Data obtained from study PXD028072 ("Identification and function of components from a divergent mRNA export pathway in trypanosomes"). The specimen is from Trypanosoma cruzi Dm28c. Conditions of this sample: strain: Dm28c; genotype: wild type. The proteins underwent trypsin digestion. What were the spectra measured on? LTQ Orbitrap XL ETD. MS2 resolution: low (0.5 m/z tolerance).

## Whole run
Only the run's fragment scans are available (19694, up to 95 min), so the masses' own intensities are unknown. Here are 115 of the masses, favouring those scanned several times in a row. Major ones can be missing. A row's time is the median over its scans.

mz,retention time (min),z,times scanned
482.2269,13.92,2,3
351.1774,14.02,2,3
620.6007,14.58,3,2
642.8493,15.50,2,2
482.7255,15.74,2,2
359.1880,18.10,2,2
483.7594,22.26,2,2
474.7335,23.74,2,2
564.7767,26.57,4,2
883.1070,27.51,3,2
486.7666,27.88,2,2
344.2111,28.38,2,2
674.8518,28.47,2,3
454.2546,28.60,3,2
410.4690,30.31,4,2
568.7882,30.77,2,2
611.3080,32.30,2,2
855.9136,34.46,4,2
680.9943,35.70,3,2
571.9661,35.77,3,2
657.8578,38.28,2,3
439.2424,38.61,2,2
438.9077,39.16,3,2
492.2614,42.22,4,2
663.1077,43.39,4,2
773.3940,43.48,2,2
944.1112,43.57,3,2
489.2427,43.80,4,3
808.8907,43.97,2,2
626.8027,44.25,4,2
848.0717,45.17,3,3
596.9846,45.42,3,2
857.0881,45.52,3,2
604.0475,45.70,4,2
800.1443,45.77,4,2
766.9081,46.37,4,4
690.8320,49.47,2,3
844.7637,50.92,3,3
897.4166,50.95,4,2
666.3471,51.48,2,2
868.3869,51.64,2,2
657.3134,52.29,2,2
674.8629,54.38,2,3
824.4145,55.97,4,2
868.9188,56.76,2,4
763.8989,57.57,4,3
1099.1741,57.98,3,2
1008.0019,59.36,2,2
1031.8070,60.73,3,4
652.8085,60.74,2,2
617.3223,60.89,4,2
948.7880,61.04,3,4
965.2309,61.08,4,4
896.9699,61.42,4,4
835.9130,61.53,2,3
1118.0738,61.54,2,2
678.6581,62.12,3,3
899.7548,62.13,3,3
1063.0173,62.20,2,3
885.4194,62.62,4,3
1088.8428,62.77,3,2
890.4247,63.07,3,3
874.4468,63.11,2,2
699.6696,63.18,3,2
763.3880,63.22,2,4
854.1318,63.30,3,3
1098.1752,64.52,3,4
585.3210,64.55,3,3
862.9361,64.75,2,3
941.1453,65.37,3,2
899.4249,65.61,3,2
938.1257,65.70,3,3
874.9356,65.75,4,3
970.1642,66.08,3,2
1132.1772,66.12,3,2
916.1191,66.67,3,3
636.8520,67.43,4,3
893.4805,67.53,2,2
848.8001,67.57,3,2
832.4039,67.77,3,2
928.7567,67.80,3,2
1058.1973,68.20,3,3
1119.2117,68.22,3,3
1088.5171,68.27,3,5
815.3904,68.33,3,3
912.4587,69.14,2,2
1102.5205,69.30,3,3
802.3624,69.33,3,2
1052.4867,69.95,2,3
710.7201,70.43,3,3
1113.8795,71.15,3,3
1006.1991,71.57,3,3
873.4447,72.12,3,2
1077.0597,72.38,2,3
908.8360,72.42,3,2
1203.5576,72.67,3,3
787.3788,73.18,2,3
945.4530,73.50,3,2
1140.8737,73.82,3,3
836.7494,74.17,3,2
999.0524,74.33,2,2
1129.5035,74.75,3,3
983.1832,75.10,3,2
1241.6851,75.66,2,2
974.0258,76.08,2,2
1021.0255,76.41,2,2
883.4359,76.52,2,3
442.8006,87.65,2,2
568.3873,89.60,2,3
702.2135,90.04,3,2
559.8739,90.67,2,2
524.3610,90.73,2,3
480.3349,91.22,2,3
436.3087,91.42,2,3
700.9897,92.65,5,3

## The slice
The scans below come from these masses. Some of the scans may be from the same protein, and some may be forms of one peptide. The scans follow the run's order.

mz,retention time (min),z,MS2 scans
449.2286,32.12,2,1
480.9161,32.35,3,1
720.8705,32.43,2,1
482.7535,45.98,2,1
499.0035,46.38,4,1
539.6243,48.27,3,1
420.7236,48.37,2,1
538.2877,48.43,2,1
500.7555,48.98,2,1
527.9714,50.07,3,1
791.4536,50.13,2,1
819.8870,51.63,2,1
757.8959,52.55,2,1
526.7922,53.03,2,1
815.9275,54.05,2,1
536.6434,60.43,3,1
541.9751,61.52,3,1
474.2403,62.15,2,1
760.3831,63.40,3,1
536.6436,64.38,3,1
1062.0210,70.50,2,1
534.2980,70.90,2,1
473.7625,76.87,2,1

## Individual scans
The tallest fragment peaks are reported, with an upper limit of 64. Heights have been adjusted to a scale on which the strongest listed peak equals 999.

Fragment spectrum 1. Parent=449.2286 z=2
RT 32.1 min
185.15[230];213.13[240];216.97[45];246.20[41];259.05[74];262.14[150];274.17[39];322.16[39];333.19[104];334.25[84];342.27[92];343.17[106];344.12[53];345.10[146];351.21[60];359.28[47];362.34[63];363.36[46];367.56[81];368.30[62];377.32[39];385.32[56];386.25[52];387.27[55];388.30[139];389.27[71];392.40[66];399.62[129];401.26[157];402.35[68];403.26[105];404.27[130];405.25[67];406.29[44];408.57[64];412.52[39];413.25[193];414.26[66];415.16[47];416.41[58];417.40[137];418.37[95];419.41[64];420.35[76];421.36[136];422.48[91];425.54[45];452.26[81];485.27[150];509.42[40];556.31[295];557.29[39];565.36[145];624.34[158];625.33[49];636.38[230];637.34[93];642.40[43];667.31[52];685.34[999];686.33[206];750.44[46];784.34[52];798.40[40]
Labelled peaks:
- y(2), 322.16
- y(3), 485.27
- y(4), 556.31
- y(5), 685.34
- y(5)²⁺, 343.17
- y(6), 798.40
- b(2), 213.13
- b(3), 342.27
- b(4), 413.25
- y(5)-H2O, 667.31
- a(2), 185.15
- a(4), 385.32
- b(4)+i, 414.26
- y(4)+i, 557.29
- y(5)+i, 686.33
Proposed sequence: VLEAYM(ox)R
Certainty: 99%
Protein: J domain-containing protein (TCDM_03462, V5DK11)

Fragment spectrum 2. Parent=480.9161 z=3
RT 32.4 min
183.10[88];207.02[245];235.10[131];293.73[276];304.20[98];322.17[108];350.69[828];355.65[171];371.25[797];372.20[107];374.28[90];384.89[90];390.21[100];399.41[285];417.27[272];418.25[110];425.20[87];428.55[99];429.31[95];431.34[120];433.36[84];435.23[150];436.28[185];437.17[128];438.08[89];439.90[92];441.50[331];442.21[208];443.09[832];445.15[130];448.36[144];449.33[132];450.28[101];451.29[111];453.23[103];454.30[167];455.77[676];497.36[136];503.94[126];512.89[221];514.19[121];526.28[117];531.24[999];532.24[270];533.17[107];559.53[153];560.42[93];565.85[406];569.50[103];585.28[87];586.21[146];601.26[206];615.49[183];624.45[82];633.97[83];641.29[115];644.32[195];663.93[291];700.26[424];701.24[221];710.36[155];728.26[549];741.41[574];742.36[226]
Labelled peaks:
- y(2), 304.20
- y(3), 417.27
- y(4), 531.24
- y(5), 644.32
- y(6), 741.41
- y(6)²⁺, 371.25
- y(8)²⁺, 497.36
- y(9)²⁺, 565.85
- y(10)²⁺, 615.49
- y(11)²⁺, 663.93
- y(11)³⁺, 443.09
- b(6), 585.28
- b(7), 700.26
- b(7)²⁺, 350.69
- b(8)²⁺, 399.41
- b(9)²⁺, 455.77
- b(10)²⁺, 512.89
- b(11)²⁺, 569.50
- b(12)²⁺, 633.97
- y(4)-NH3, 514.19
- y(4)+i, 532.24
- b(7)+i, 701.24
- y(6)+i, 742.36
Proposed sequence: GGPVHHDPLNLER
Certainty: 99%
Protein: J domain-containing protein (TCDM_03462, V5DK11)

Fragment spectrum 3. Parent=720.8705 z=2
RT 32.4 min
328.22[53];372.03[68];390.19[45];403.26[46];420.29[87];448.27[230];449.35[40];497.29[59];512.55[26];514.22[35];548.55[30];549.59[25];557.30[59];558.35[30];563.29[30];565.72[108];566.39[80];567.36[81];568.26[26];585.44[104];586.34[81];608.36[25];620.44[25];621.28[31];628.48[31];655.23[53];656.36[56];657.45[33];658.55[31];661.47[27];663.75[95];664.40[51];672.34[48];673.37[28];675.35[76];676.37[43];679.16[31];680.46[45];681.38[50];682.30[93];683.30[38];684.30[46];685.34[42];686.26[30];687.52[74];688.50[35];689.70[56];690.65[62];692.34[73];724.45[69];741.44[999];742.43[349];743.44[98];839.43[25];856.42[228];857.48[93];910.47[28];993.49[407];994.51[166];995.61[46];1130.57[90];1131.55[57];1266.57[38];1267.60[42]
The same neutral mass as scan 2, at another charge and at about the same time. The peaks in common include that scan's b(6), y(6), y(8)²⁺, y(9)²⁺ and y(11)²⁺.
Labelled peaks:
- y(6), 741.44
- y(7), 856.42
- y(8), 993.49
- y(8)²⁺, 497.29
- y(9), 1130.57
- y(9)²⁺, 565.72
- y(11)²⁺, 663.75
- y(12)²⁺, 692.34
- b(5), 448.27
- b(6), 585.44
- b(9), 910.47
- b(12), 1266.57
- y(4)-NH3, 514.22
- y(6)-NH3, 724.45
- y(7)-NH3, 839.43
- b(6)-H2O, 567.36
- b(7)-H2O, 682.30
- a(5), 420.29
- a(7), 672.34
- b(5)+i, 449.35
- b(6)-H2O+i, 568.26
- b(7)-H2O+i, 683.30
- y(6)+i, 742.43
- y(7)+i, 857.48
- y(8)+i, 994.51
- y(9)+i, 1131.55
Proposed sequence: GGPVHHDPLNLER
Certainty: 99%
Protein: J domain-containing protein (TCDM_03462, V5DK11)

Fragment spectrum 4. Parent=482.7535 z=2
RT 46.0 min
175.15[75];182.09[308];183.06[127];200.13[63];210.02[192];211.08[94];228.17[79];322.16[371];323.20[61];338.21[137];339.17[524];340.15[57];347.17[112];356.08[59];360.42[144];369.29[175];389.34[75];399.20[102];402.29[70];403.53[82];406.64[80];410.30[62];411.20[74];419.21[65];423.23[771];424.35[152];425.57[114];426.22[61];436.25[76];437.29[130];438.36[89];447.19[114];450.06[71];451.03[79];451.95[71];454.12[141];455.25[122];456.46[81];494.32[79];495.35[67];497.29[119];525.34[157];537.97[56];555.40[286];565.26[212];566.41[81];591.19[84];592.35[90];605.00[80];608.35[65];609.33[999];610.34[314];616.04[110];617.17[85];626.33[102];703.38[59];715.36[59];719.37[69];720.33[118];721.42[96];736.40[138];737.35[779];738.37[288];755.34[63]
Labelled peaks:
- y(1), 175.15
- y(2), 322.16
- y(3), 423.23
- y(4), 609.33
- y(5), 737.35
- y(5)²⁺, 369.29
- b(2), 228.17
- b(3), 356.08
- y(5)-H2O, 719.37
- y(5)-NH3, 720.33
- b(2)-H2O, 210.02
- b(3)-H2O, 338.21
- b(3)-NH3, 339.17
- b(5)-NH3, 626.33
- a(2), 200.13
- y(3)+i, 424.35
- y(4)+i, 610.34
- y(5)+i, 738.37
Proposed sequence: QVQWTFR
Certainty: 99%
Protein: J domain-containing protein (TCDM_03462, V5DK11)

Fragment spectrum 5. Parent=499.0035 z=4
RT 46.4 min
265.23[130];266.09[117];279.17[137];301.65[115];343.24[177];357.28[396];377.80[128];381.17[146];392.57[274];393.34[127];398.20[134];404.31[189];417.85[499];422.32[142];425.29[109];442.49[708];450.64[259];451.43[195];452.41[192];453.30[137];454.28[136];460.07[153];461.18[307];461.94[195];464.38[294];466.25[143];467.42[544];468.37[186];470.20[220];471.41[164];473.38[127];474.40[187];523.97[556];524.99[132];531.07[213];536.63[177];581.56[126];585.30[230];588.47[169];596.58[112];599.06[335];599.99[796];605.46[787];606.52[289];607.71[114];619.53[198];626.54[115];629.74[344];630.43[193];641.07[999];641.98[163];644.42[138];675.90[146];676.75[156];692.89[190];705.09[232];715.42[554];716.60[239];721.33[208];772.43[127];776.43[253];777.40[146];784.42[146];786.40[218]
Labelled peaks:
- y(6), 721.33
- y(8)²⁺, 467.42
- y(9)²⁺, 523.97
- y(10)²⁺, 605.46
- y(11)²⁺, 641.07
- y(12)²⁺, 705.09
- y(13)²⁺, 786.40
- b(3), 422.32
- b(4), 585.30
- b(5)²⁺, 357.28
- b(6), 784.42
- b(7)²⁺, 474.40
Proposed sequence: HHFYQAYLVLSDTDRK
Certainty: 99%
Protein: J domain-containing protein (TCDM_03462, V5DK11)

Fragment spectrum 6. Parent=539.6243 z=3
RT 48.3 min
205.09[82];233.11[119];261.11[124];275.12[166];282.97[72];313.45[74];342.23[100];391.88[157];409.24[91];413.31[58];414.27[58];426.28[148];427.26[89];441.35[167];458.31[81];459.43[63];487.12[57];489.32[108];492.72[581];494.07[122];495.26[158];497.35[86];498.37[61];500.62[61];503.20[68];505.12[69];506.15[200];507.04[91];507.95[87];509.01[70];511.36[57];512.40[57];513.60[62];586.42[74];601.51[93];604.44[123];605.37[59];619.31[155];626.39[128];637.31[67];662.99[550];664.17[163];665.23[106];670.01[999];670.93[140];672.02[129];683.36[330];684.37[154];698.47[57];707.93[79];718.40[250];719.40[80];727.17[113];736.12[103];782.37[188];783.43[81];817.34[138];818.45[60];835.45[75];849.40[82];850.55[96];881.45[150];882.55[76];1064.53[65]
Labelled peaks: nothing assigned
Proposed sequence: unidentified

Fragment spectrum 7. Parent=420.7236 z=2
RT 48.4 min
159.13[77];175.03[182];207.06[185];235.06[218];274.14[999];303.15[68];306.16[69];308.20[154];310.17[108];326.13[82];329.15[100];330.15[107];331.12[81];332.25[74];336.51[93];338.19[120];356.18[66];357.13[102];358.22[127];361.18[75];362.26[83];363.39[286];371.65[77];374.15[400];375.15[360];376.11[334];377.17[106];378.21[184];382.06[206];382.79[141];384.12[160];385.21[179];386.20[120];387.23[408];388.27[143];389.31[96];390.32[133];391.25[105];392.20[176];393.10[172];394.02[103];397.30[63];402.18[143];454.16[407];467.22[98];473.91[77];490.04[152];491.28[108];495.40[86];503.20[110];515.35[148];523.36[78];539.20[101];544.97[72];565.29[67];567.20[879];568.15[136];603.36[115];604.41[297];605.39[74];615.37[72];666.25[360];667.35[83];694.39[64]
Labelled peaks:
- y(1), 175.03
- y(2), 274.14
- y(3), 387.23
- y(5), 615.37
- y(5)²⁺, 308.20
- b(5), 454.16
- b(6), 567.20
- b(7), 666.25
- b(4)-NH3, 306.16
- y(3)+i, 388.27
- b(6)+i, 568.15
- b(7)+i, 667.35
Proposed sequence: (pyro)-QGGPMLVR
Certainty: 55%
Close rivals: something unlisted, 45%
Protein: J domain-containing protein (TCDM_03462, V5DK11), if the peptide is right

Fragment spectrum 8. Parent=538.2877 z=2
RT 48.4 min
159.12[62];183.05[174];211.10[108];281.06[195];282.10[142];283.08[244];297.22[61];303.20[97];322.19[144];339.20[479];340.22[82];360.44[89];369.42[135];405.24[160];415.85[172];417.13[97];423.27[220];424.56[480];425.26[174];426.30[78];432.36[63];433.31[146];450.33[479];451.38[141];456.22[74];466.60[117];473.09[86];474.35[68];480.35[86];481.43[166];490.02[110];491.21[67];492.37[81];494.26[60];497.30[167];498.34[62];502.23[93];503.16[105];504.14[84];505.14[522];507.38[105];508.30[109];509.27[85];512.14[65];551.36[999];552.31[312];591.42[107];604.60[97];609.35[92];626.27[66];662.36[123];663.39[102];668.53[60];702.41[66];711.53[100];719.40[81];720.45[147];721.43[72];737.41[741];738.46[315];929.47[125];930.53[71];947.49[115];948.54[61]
Labelled peaks:
- y(2), 303.20
- y(3), 450.33
- y(4), 551.36
- y(5), 737.41
- y(5)²⁺, 369.42
- b(2), 211.10
- b(3), 339.20
- b(5), 626.27
- b(7), 929.47
- y(3)-H2O, 432.36
- y(5)-H2O, 719.40
- y(5)-NH3, 720.45
- y(7)-NH3, 947.49
- b(3)-NH3, 322.19
- b(4)-NH3, 508.30
- b(5)-NH3, 609.35
- a(2), 183.05
- a(4), 497.30
- y(3)-NH3 or y(6)²⁺, 433.31
- immonium W, 159.12
- y(3)+i, 451.38
- y(4)+i, 552.31
- y(5)-NH3+i, 721.43
- y(5)+i, 738.46
- b(7)+i, 930.53
- y(7)-NH3+i, 948.54
Proposed sequence: (pyro)-QVQWTFRK
Certainty: 95%
Protein: J domain-containing protein (TCDM_03462, V5DK11)

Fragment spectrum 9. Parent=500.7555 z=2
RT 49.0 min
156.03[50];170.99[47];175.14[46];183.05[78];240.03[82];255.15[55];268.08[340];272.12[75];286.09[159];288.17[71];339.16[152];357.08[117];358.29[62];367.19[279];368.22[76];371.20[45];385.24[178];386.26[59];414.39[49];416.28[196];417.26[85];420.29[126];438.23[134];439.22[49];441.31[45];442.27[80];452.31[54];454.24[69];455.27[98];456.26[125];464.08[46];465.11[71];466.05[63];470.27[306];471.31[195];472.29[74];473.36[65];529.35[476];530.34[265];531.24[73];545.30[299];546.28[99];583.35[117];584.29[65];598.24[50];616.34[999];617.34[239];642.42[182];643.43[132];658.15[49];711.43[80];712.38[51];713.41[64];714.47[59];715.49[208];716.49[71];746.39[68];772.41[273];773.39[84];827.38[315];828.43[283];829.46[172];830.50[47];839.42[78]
Labelled peaks: nothing assigned
Proposed sequence: no reliable match

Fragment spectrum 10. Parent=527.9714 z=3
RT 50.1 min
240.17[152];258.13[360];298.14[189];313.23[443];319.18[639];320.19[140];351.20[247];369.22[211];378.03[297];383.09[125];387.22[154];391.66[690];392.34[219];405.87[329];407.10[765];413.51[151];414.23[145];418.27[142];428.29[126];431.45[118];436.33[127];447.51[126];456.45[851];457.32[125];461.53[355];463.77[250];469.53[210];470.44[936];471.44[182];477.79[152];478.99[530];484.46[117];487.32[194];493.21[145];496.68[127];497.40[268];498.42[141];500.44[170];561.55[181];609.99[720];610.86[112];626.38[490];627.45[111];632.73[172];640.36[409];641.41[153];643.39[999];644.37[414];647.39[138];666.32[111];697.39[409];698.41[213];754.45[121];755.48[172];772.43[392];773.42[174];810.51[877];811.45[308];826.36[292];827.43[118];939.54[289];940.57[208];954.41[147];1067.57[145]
Labelled peaks:
- y(3), 319.18
- y(4), 418.27
- y(5)²⁺, 258.13
- y(6), 643.39
- y(7), 772.43
- b(3), 414.23
- b(5), 640.36
- b(6), 697.39
- b(7), 810.51
- b(7)²⁺, 405.87
- b(8), 939.54
- b(8)²⁺, 470.44
- b(9), 1067.57
- y(6)-NH3, 626.38
- y(7)-H2O, 754.45
- y(6)-NH3+i, 627.45
- b(5)+i, 641.41
- y(6)+i, 644.37
- b(6)+i, 698.41
- y(7)+i, 773.42
- b(7)+i, 811.45
- b(8)+i, 940.57
Proposed sequence: LYHLLGLEQPVTAK
Certainty: 99%
Protein: J domain-containing protein (TCDM_03462, V5DK11)

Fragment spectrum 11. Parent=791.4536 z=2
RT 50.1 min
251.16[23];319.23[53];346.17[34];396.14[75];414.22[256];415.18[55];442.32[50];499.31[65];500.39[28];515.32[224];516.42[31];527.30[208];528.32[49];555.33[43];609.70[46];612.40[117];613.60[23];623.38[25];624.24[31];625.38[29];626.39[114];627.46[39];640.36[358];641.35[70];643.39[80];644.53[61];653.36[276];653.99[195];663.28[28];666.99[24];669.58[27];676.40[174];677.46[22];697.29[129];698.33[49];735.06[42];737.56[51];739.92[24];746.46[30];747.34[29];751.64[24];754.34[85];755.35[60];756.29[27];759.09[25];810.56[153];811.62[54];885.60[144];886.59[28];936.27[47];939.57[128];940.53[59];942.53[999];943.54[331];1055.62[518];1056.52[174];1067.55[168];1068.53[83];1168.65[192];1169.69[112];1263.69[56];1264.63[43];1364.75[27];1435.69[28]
Same neutral mass as scan 10, at another charge and at about the same time. The peaks in common include scan 10's b(3), b(5), b(6), b(7), b(8), b(9), y(3) and y(6).
Labelled peaks:
- y(3), 319.23
- y(5), 515.32
- y(6), 643.39
- y(8), 885.60
- y(9), 942.53
- y(10), 1055.62
- y(11), 1168.65
- y(12)²⁺, 653.36
- y(13)²⁺, 735.06
- b(3), 414.22
- b(4), 527.30
- b(5), 640.36
- b(6), 697.29
- b(7), 810.56
- b(8), 939.57
- b(9), 1067.55
- b(11), 1263.69
- b(12), 1364.75
- b(13), 1435.69
- y(6)-NH3, 626.39
- y(7)-H2O, 754.34
- b(3)-H2O, 396.14
- a(4), 499.31
- a(5), 612.40
- b(3)+i, 415.18
- y(5)+i, 516.42
- y(6)-NH3+i, 627.46
- b(5)+i, 641.35
- b(6)+i, 698.33
- b(7)+i, 811.62
- y(8)+i, 886.59
- b(8)+i, 940.53
- y(9)+i, 943.54
- y(10)+i, 1056.52
- b(9)+i, 1068.53
- y(11)+i, 1169.69
- b(11)+i, 1264.63
Proposed sequence: LYHLLGLEQPVTAK
Certainty: 99%
Protein: J domain-containing protein (TCDM_03462, V5DK11)

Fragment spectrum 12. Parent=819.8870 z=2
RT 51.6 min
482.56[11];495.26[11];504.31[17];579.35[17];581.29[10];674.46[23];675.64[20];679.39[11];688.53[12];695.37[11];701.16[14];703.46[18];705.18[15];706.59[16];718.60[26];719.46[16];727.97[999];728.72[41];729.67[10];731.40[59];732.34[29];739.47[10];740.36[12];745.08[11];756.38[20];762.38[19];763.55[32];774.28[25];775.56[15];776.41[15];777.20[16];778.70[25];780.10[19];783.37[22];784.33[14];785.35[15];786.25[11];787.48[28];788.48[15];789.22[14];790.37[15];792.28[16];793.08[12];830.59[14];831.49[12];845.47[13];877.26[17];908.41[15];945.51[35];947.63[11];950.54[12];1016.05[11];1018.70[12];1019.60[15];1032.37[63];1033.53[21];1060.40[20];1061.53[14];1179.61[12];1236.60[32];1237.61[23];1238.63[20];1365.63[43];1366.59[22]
Labelled peaks:
- y(6), 674.46
- y(7), 731.40
- y(9), 945.51
- y(14)²⁺, 763.55
- y(7)+i, 732.34
Proposed sequence: IC(cam)EGFSDVGGLEEVK
Certainty: 90%
Protein: AAA+ ATPase domain-containing protein (C3747_61g193, A0A2V2WRN0)

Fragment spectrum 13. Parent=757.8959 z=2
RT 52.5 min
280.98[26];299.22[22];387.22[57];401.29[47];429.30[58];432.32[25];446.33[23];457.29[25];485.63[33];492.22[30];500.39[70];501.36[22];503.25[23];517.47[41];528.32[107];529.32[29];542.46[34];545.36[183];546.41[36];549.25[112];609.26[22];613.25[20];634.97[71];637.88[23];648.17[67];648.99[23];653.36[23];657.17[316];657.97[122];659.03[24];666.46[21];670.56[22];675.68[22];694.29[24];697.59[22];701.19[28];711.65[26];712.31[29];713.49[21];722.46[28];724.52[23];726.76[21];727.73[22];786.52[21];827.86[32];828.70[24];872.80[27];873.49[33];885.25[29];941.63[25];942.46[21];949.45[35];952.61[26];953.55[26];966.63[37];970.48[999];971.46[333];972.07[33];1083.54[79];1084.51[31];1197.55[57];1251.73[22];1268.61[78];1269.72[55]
Labelled peaks:
- y(4), 492.22
- y(5), 549.25
- y(8), 873.49
- y(9), 970.48
- y(10), 1083.54
- y(11), 1197.55
- y(12), 1268.61
- b(4), 432.32
- b(5), 545.36
- b(9), 966.63
- y(3)-H2O, 387.22
- b(5)-NH3, 528.32
- b(9)-NH3, 949.45
- b(5)-NH3+i, 529.32
- b(5)+i, 546.41
- y(9)+i, 971.46
- y(10)+i, 1084.51
- y(12)+i, 1269.72
Proposed sequence: FVANLPNPIGSEEK
Certainty: 99%
Protein: Fatty acyl-CoA reductase (TCDM_06967, V5AVK6)

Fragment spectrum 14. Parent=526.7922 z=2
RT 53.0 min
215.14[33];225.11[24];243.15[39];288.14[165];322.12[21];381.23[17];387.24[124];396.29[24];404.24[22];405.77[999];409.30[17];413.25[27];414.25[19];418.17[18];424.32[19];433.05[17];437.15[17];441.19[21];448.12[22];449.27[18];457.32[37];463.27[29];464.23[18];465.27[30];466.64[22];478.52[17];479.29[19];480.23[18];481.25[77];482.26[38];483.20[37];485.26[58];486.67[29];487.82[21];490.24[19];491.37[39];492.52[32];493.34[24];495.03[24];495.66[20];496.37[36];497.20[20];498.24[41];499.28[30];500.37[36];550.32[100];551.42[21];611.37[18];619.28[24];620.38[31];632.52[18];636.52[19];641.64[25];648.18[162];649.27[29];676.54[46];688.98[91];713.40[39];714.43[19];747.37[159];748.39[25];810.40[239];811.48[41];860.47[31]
Labelled peaks:
- y(2), 288.14
- y(3), 387.24
- y(4), 550.32
- y(5), 713.40
- y(6), 810.40
- y(6)²⁺, 405.77
- b(2), 243.15
- b(2)-H2O, 225.11
- b(3)-H2O, 322.12
- b(4)-H2O, 485.26
- b(5)-H2O, 648.18
- b(6)-H2O, 747.37
- b(7)-H2O, 860.47
- a(2), 215.14
- y(4)+i, 551.42
- b(5)-H2O+i, 649.27
- y(5)+i, 714.43
- b(6)-H2O+i, 748.39
- y(6)+i, 811.48
Proposed sequence: ELPYYVLR
Certainty: 99%
Protein: Fatty acyl-CoA reductase (TCDM_06967, V5AVK6)

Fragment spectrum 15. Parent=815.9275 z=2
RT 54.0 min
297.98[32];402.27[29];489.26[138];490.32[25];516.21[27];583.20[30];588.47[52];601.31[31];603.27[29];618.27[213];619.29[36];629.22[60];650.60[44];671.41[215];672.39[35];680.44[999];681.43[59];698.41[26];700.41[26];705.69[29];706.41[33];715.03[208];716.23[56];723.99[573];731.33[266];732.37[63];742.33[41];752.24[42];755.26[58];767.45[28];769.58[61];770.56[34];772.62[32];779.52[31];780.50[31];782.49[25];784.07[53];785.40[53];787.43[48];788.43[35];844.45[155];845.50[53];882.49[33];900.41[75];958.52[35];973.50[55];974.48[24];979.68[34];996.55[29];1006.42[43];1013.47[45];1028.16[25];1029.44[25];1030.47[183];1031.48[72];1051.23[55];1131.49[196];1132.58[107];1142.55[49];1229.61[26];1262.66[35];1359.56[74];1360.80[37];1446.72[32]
Labelled peaks:
- y(3), 402.27
- y(4), 489.26
- y(5), 618.27
- y(6), 731.33
- y(7), 844.45
- y(8), 973.50
- y(9), 1030.47
- y(10), 1131.49
- y(11), 1262.66
- y(12), 1359.56
- y(12)²⁺, 680.44
- y(13), 1446.72
- y(13)²⁺, 723.99
- y(14)²⁺, 780.50
- b(8), 787.43
- b(9), 900.41
- b(11), 1142.55
- b(12), 1229.61
- y(12)-H2O²⁺, 671.41
- y(13)-H2O²⁺, 715.03
- b(6)-H2O, 583.20
- b(9)-H2O, 882.49
- y(4)+i, 490.32
- y(5)+i, 619.29
- y(6)+i, 732.37
- y(7)+i, 845.50
- y(8)+i, 974.48
- y(9)+i, 1031.48
- y(10)+i, 1132.58
Proposed sequence: ALSPMTGEIIESNIR
Certainty: 99%
Protein: Fatty acyl-CoA reductase (TCDM_06967, V5AVK6)

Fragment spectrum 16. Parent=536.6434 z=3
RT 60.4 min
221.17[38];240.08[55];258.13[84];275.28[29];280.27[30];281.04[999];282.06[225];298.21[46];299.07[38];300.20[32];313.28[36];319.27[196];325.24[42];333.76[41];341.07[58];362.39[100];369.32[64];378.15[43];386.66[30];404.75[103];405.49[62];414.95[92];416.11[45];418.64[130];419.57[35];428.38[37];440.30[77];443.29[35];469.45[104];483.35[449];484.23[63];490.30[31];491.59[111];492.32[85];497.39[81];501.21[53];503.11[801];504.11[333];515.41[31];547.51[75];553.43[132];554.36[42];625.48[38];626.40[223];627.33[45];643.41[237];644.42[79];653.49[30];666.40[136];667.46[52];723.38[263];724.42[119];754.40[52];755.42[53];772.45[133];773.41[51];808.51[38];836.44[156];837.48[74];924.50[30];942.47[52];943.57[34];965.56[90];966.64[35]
Relative to scan 11, the neutral mass is about 26.02 Da heavier. The peaks in common include that scan's y(3), y(5), y(6), y(9) and y(12)²⁺. Moved by the same mass: scan 11's b(3) to 440.30, b(4) to 553.43, b(5) to 666.40, b(6) to 723.38, b(7) to 836.44.
Labelled peaks:
- y(3), 319.27
- y(5), 515.41
- y(5)²⁺, 258.13
- y(6), 643.41
- y(7), 772.45
- y(8)²⁺, 443.29
- y(9), 942.47
- y(12)²⁺, 653.49
- b(3), 440.30
- b(4), 553.43
- b(5), 666.40
- b(5)²⁺, 333.76
- b(6), 723.38
- b(6)²⁺, 362.39
- b(7), 836.44
- b(7)²⁺, 418.64
- b(8), 965.56
- b(8)²⁺, 483.35
- b(9)²⁺, 547.51
- y(5)-H2O, 497.39
- y(6)-H2O, 625.48
- y(6)-NH3, 626.40
- y(7)-H2O, 754.40
- y(9)-H2O, 924.50
- a(2), 275.28
- b(4)+i, 554.36
- y(6)-NH3+i, 627.33
- b(5)+i, 667.46
- b(6)+i, 724.42
- y(7)+i, 773.41
- b(7)+i, 837.48
- y(9)+i, 943.57
- b(8)+i, 966.64
Proposed sequence: (+26)-LYHLLGLEQPVTAK
Certainty: 85%
Close rivals: something unlisted, 15%
Protein: J domain-containing protein (TCDM_03462, V5DK11)

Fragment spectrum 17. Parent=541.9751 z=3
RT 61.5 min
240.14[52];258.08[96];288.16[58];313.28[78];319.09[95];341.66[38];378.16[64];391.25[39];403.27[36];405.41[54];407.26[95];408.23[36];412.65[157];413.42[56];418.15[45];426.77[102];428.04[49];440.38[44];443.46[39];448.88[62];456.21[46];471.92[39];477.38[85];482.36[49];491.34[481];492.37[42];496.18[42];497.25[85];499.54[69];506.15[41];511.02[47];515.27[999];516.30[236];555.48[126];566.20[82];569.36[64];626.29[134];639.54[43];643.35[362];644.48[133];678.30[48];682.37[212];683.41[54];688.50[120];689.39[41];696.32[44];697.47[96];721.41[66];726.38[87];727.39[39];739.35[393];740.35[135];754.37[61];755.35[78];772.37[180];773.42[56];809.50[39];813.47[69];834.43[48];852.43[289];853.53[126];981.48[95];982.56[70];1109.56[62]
Against scan 11, the neutral mass is about 42.01 Da heavier. Shared peaks include that scan's y(5) and y(6). Shifted by that mass: that scan's b(3) to 456.21, b(4) to 569.36, b(5) to 682.37, b(7) to 852.43, b(8) to 981.48.
Labelled peaks:
- y(5), 515.27
- y(5)²⁺, 258.08
- y(6), 643.35
- y(7), 772.37
- y(9)²⁺, 471.92
- b(3), 456.21
- b(4), 569.36
- b(5), 682.37
- b(5)²⁺, 341.66
- b(7), 852.43
- b(7)²⁺, 426.77
- b(8), 981.48
- b(8)²⁺, 491.34
- b(9), 1109.56
- b(9)²⁺, 555.48
- y(5)-H2O, 497.25
- y(6)-NH3, 626.29
- y(7)-H2O, 754.37
- y(7)-NH3, 755.35
- b(6)-H2O, 721.41
- b(7)-H2O, 834.43
- b(2) or y(3), 319.09
- y(13)-NH3²⁺ or y(13)-H2O²⁺, 726.38
- b(6) or b(13)²⁺, 739.35
- y(5)+i, 516.30
- y(6)+i, 644.48
- b(5)+i, 683.41
- y(7)+i, 773.42
- b(7)+i, 853.53
- b(8)+i, 982.56
Proposed sequence: (ac)-LYHLLGLEQPVTAK
Certainty: 80%
Close rivals: something unlisted, 20%
Protein: J domain-containing protein (TCDM_03462, V5DK11), if the peptide is right

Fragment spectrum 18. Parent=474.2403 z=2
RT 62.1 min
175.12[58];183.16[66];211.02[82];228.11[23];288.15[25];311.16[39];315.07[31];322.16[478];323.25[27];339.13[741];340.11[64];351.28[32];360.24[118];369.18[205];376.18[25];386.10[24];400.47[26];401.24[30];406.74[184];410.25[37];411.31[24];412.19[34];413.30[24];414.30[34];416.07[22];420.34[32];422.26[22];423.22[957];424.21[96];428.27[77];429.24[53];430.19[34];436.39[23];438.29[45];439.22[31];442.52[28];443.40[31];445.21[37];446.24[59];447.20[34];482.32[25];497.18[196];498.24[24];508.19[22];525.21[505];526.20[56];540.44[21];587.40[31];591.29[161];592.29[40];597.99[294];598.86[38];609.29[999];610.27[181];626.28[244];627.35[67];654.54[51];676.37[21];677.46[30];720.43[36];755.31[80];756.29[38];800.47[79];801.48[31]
Relative to scan 4, this peptide measures about 17.03 Da lighter. Shared peaks include scan 4's y(1), y(2), y(3), y(4) and y(5)²⁺. Shifted by that mass: that scan's b(2) to 211.02, b(3) to 339.13.
Labelled peaks:
- y(1), 175.12
- y(2), 322.16
- y(3), 423.22
- y(4), 609.29
- y(5)²⁺, 369.18
- b(2), 211.02
- b(3), 339.13
- b(4), 525.21
- b(5), 626.28
- y(4)-H2O, 591.29
- y(5)-H2O²⁺, 360.24
- b(4)-NH3, 508.19
- b(6)-H2O, 755.31
- a(2), 183.16
- a(3), 311.16
- a(4), 497.18
- y(3)+i, 424.21
- b(4)+i, 526.20
- y(4)+i, 610.27
- b(5)+i, 627.35
Proposed sequence: (pyro)-QVQWTFR
Certainty: 99%
Protein: J domain-containing protein (TCDM_03462, V5DK11)

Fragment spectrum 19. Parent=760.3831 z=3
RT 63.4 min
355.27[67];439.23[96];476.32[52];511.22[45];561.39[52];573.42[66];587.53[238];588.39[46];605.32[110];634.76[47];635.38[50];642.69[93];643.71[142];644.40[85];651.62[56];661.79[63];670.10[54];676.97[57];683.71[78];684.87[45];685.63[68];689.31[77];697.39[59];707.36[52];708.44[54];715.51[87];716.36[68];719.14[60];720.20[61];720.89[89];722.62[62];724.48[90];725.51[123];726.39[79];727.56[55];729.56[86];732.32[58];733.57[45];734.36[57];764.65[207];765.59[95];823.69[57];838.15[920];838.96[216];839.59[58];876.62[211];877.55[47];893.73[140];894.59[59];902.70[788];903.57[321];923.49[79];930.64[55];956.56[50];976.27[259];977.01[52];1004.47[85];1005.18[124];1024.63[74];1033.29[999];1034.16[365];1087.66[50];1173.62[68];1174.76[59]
Labelled peaks:
- y(7), 876.62
- y(7)²⁺, 439.23
- y(10), 1173.62
- y(10)²⁺, 587.53
- y(13)²⁺, 764.65
- y(14)²⁺, 838.15
- y(15)²⁺, 902.70
- y(16)²⁺, 976.27
- y(17)²⁺, 1004.47
- y(18)²⁺, 1033.29
- b(5), 476.32
- b(6), 605.32
- y(15)-H2O²⁺, 893.73
- b(7)-H2O, 734.36
- y(7)+i, 877.55
- y(10)+i, 1174.76
Proposed sequence: DVGGFEFPEQPSIPTEVFKR
Certainty: 99%
Protein: Fatty acyl-CoA reductase (TCDM_06967, V5AVK6)

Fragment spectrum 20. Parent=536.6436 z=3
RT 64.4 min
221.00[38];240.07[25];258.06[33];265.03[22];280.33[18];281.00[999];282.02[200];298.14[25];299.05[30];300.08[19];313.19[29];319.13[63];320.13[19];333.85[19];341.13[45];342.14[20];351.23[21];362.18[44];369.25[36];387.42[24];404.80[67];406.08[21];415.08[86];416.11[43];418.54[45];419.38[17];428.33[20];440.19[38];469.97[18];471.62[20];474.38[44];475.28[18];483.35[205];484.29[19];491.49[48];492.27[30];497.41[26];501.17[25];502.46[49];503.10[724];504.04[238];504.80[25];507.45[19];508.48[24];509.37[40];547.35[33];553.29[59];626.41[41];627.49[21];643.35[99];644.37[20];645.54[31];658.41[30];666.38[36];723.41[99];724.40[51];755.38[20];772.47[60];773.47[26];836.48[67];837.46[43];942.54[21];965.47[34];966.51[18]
Same precursor as scan 16, but 4 min later. Recurring here: scan 16's b(7), b(8), b(8)²⁺, b(9)²⁺, y(3), y(6), y(7) and y(9).
Labelled peaks:
- y(3), 319.13
- y(6), 643.35
- y(7), 772.47
- y(9), 942.54
- b(3), 440.19
- b(4), 553.29
- b(5), 666.38
- b(6), 723.41
- b(7), 836.48
- b(8), 965.47
- b(8)²⁺, 483.35
- b(9)²⁺, 547.35
- y(6)+i, 644.37
- b(6)+i, 724.40
- y(7)+i, 773.47
- b(7)+i, 837.46
- b(8)+i, 966.51
Proposed sequence: (+26)-LYHLLGLEQPVTAK
Certainty: 85%
Close rivals: something unlisted, 15%
Protein: J domain-containing protein (TCDM_03462, V5DK11)

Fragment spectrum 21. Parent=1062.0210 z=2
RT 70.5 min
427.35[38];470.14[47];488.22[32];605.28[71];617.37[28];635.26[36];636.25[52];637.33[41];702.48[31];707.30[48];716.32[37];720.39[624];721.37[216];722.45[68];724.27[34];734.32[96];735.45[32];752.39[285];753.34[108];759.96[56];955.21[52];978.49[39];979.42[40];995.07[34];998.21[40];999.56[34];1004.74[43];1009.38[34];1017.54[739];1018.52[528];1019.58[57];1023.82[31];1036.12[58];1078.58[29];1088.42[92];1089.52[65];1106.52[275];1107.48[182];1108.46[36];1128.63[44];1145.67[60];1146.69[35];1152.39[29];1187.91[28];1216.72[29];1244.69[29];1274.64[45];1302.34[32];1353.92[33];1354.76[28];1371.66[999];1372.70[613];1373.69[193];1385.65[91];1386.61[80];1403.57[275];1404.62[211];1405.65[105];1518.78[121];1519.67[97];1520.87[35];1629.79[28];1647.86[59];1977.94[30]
Compared with scan 19, this peptide measures about 156.10 Da lighter. Shared peaks include that scan's b(6). Shifted by that mass, divided by the ion's charge: that scan's y(7) to 720.39 (y(6) here), y(10) to 1017.54 (y(9) here), y(14)²⁺ to 759.96 (y(13)²⁺ here), y(18)²⁺ to 955.21 (y(17)²⁺ here).
Labelled peaks:
- y(6), 720.39
- y(9), 1017.54
- y(10), 1145.67
- y(11), 1274.64
- y(12), 1371.66
- y(13), 1518.78
- y(13)²⁺, 759.96
- y(14), 1647.86
- y(17)²⁺, 955.21
- y(18)²⁺, 1004.74
- b(6), 605.28
- b(7), 752.39
- b(9), 978.49
- b(10), 1106.52
- b(13), 1403.57
- y(6)-H2O, 702.48
- y(9)-H2O, 999.56
- y(10)-NH3, 1128.63
- y(14)-H2O, 1629.79
- b(7)-H2O, 734.32
- b(10)-H2O, 1088.42
- b(13)-H2O, 1385.65
- a(7), 724.27
- a(10), 1078.58
- y(6)+i, 721.37
- b(7)-H2O+i, 735.45
- b(7)+i, 753.34
- y(9)+i, 1018.52
- b(10)+i, 1107.48
- y(10)+i, 1146.69
- y(12)+i, 1372.70
- b(13)+i, 1404.62
- y(13)+i, 1519.67
Proposed sequence: DVGGFEFPEQPSIPTEVFK
Certainty: 99%
Protein: Fatty acyl-CoA reductase (TCDM_06967, V5AVK6)

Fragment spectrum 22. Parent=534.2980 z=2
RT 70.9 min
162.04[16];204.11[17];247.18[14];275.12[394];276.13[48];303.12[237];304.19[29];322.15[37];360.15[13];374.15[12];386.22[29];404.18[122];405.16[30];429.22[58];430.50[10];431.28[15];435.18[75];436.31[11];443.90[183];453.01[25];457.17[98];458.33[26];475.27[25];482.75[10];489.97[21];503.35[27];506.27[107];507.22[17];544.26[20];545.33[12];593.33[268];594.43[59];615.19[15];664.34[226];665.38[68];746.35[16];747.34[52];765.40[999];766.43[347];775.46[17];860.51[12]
Labelled peaks: nothing assigned
Proposed sequence: unknown

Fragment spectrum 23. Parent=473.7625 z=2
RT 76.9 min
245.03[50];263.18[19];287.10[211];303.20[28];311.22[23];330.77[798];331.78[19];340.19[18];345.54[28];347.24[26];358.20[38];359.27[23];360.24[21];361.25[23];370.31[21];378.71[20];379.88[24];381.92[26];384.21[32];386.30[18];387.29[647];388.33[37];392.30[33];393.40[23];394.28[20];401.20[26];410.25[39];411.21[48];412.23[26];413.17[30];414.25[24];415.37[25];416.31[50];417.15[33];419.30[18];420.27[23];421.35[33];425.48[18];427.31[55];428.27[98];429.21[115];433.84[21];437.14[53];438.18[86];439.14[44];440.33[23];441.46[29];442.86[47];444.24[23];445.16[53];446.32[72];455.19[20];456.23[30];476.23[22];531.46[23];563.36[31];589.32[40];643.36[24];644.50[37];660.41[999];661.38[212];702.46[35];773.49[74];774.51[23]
Labelled peaks:
- y(2), 303.20
- y(3), 416.31
- y(4), 563.36
- y(5), 660.41
- y(5)²⁺, 330.77
- y(6), 773.49
- y(6)²⁺, 387.29
- b(2), 287.10
- b(3), 384.21
- y(5)-NH3, 643.36
- y(5)+i, 661.38
- y(6)+i, 774.51
Proposed sequence: (ac)-MLPFLQR
Certainty: 99%
Protein: Uncharacterized protein (TCDM_02588, V5BVU8)

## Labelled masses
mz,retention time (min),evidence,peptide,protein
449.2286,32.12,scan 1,VLEAYM(ox)R,J domain-containing protein (V5DK11)
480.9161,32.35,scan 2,GGPVHHDPLNLER,J domain-containing protein (V5DK11)
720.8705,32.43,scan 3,GGPVHHDPLNLER,J domain-containing protein (V5DK11)
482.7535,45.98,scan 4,QVQWTFR,J domain-containing protein (V5DK11)
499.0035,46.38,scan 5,HHFYQAYLVLSDTDRK,J domain-containing protein (V5DK11)
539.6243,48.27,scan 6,unlabelled,-
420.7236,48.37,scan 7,(pyro)-QGGPMLVR (uncertain),"J domain-containing protein (V5DK11), if the peptide is right"
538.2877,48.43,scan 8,(pyro)-QVQWTFRK,J domain-containing protein (V5DK11)
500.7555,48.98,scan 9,unlabelled,-
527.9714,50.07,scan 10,LYHLLGLEQPVTAK,J domain-containing protein (V5DK11)
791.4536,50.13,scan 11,LYHLLGLEQPVTAK,J domain-containing protein (V5DK11)
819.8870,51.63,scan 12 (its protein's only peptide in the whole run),IC(cam)EGFSDVGGLEEVK,AAA+ ATPase domain-containing protein (A0A2V2WRN0) (rests on one peptide)
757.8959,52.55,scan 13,FVANLPNPIGSEEK,Fatty acyl-CoA reductase (V5AVK6)
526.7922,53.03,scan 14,ELPYYVLR,Fatty acyl-CoA reductase (V5AVK6)
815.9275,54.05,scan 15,ALSPMTGEIIESNIR,Fatty acyl-CoA reductase (V5AVK6)
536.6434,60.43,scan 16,(+26)-LYHLLGLEQPVTAK,J domain-containing protein (V5DK11)
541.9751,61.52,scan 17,(ac)-LYHLLGLEQPVTAK (uncertain),"J domain-containing protein (V5DK11), if the peptide is right"
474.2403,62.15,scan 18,(pyro)-QVQWTFR,J domain-containing protein (V5DK11)
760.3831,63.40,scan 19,DVGGFEFPEQPSIPTEVFKR,Fatty acyl-CoA reductase (V5AVK6)
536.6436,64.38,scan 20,(+26)-LYHLLGLEQPVTAK,J domain-containing protein (V5DK11)
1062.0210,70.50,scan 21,DVGGFEFPEQPSIPTEVFK,Fatty acyl-CoA reductase (V5AVK6)
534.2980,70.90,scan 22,unlabelled,-
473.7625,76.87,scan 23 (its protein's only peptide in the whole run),(ac)-MLPFLQR,Uncharacterized protein (V5BVU8) (rests on one peptide)

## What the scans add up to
- Scans 1, 2, 3, 4, 5, 8, 10, 11, 16, 18 and 20: 6 peptides of J domain-containing protein (TCDM_03462, V5DK11). These scans cover residues 15-36, 41-56, 288-294 and 495-507 of its 559 residues. Scans 7 and 17 may belong here too.
- Scans 13, 14, 15, 19 and 21: 5 peptides of Fatty acyl-CoA reductase (TCDM_06967, V5AVK6). These scans cover residues 445-459, 469-490 and 568-587 of its 591 residues.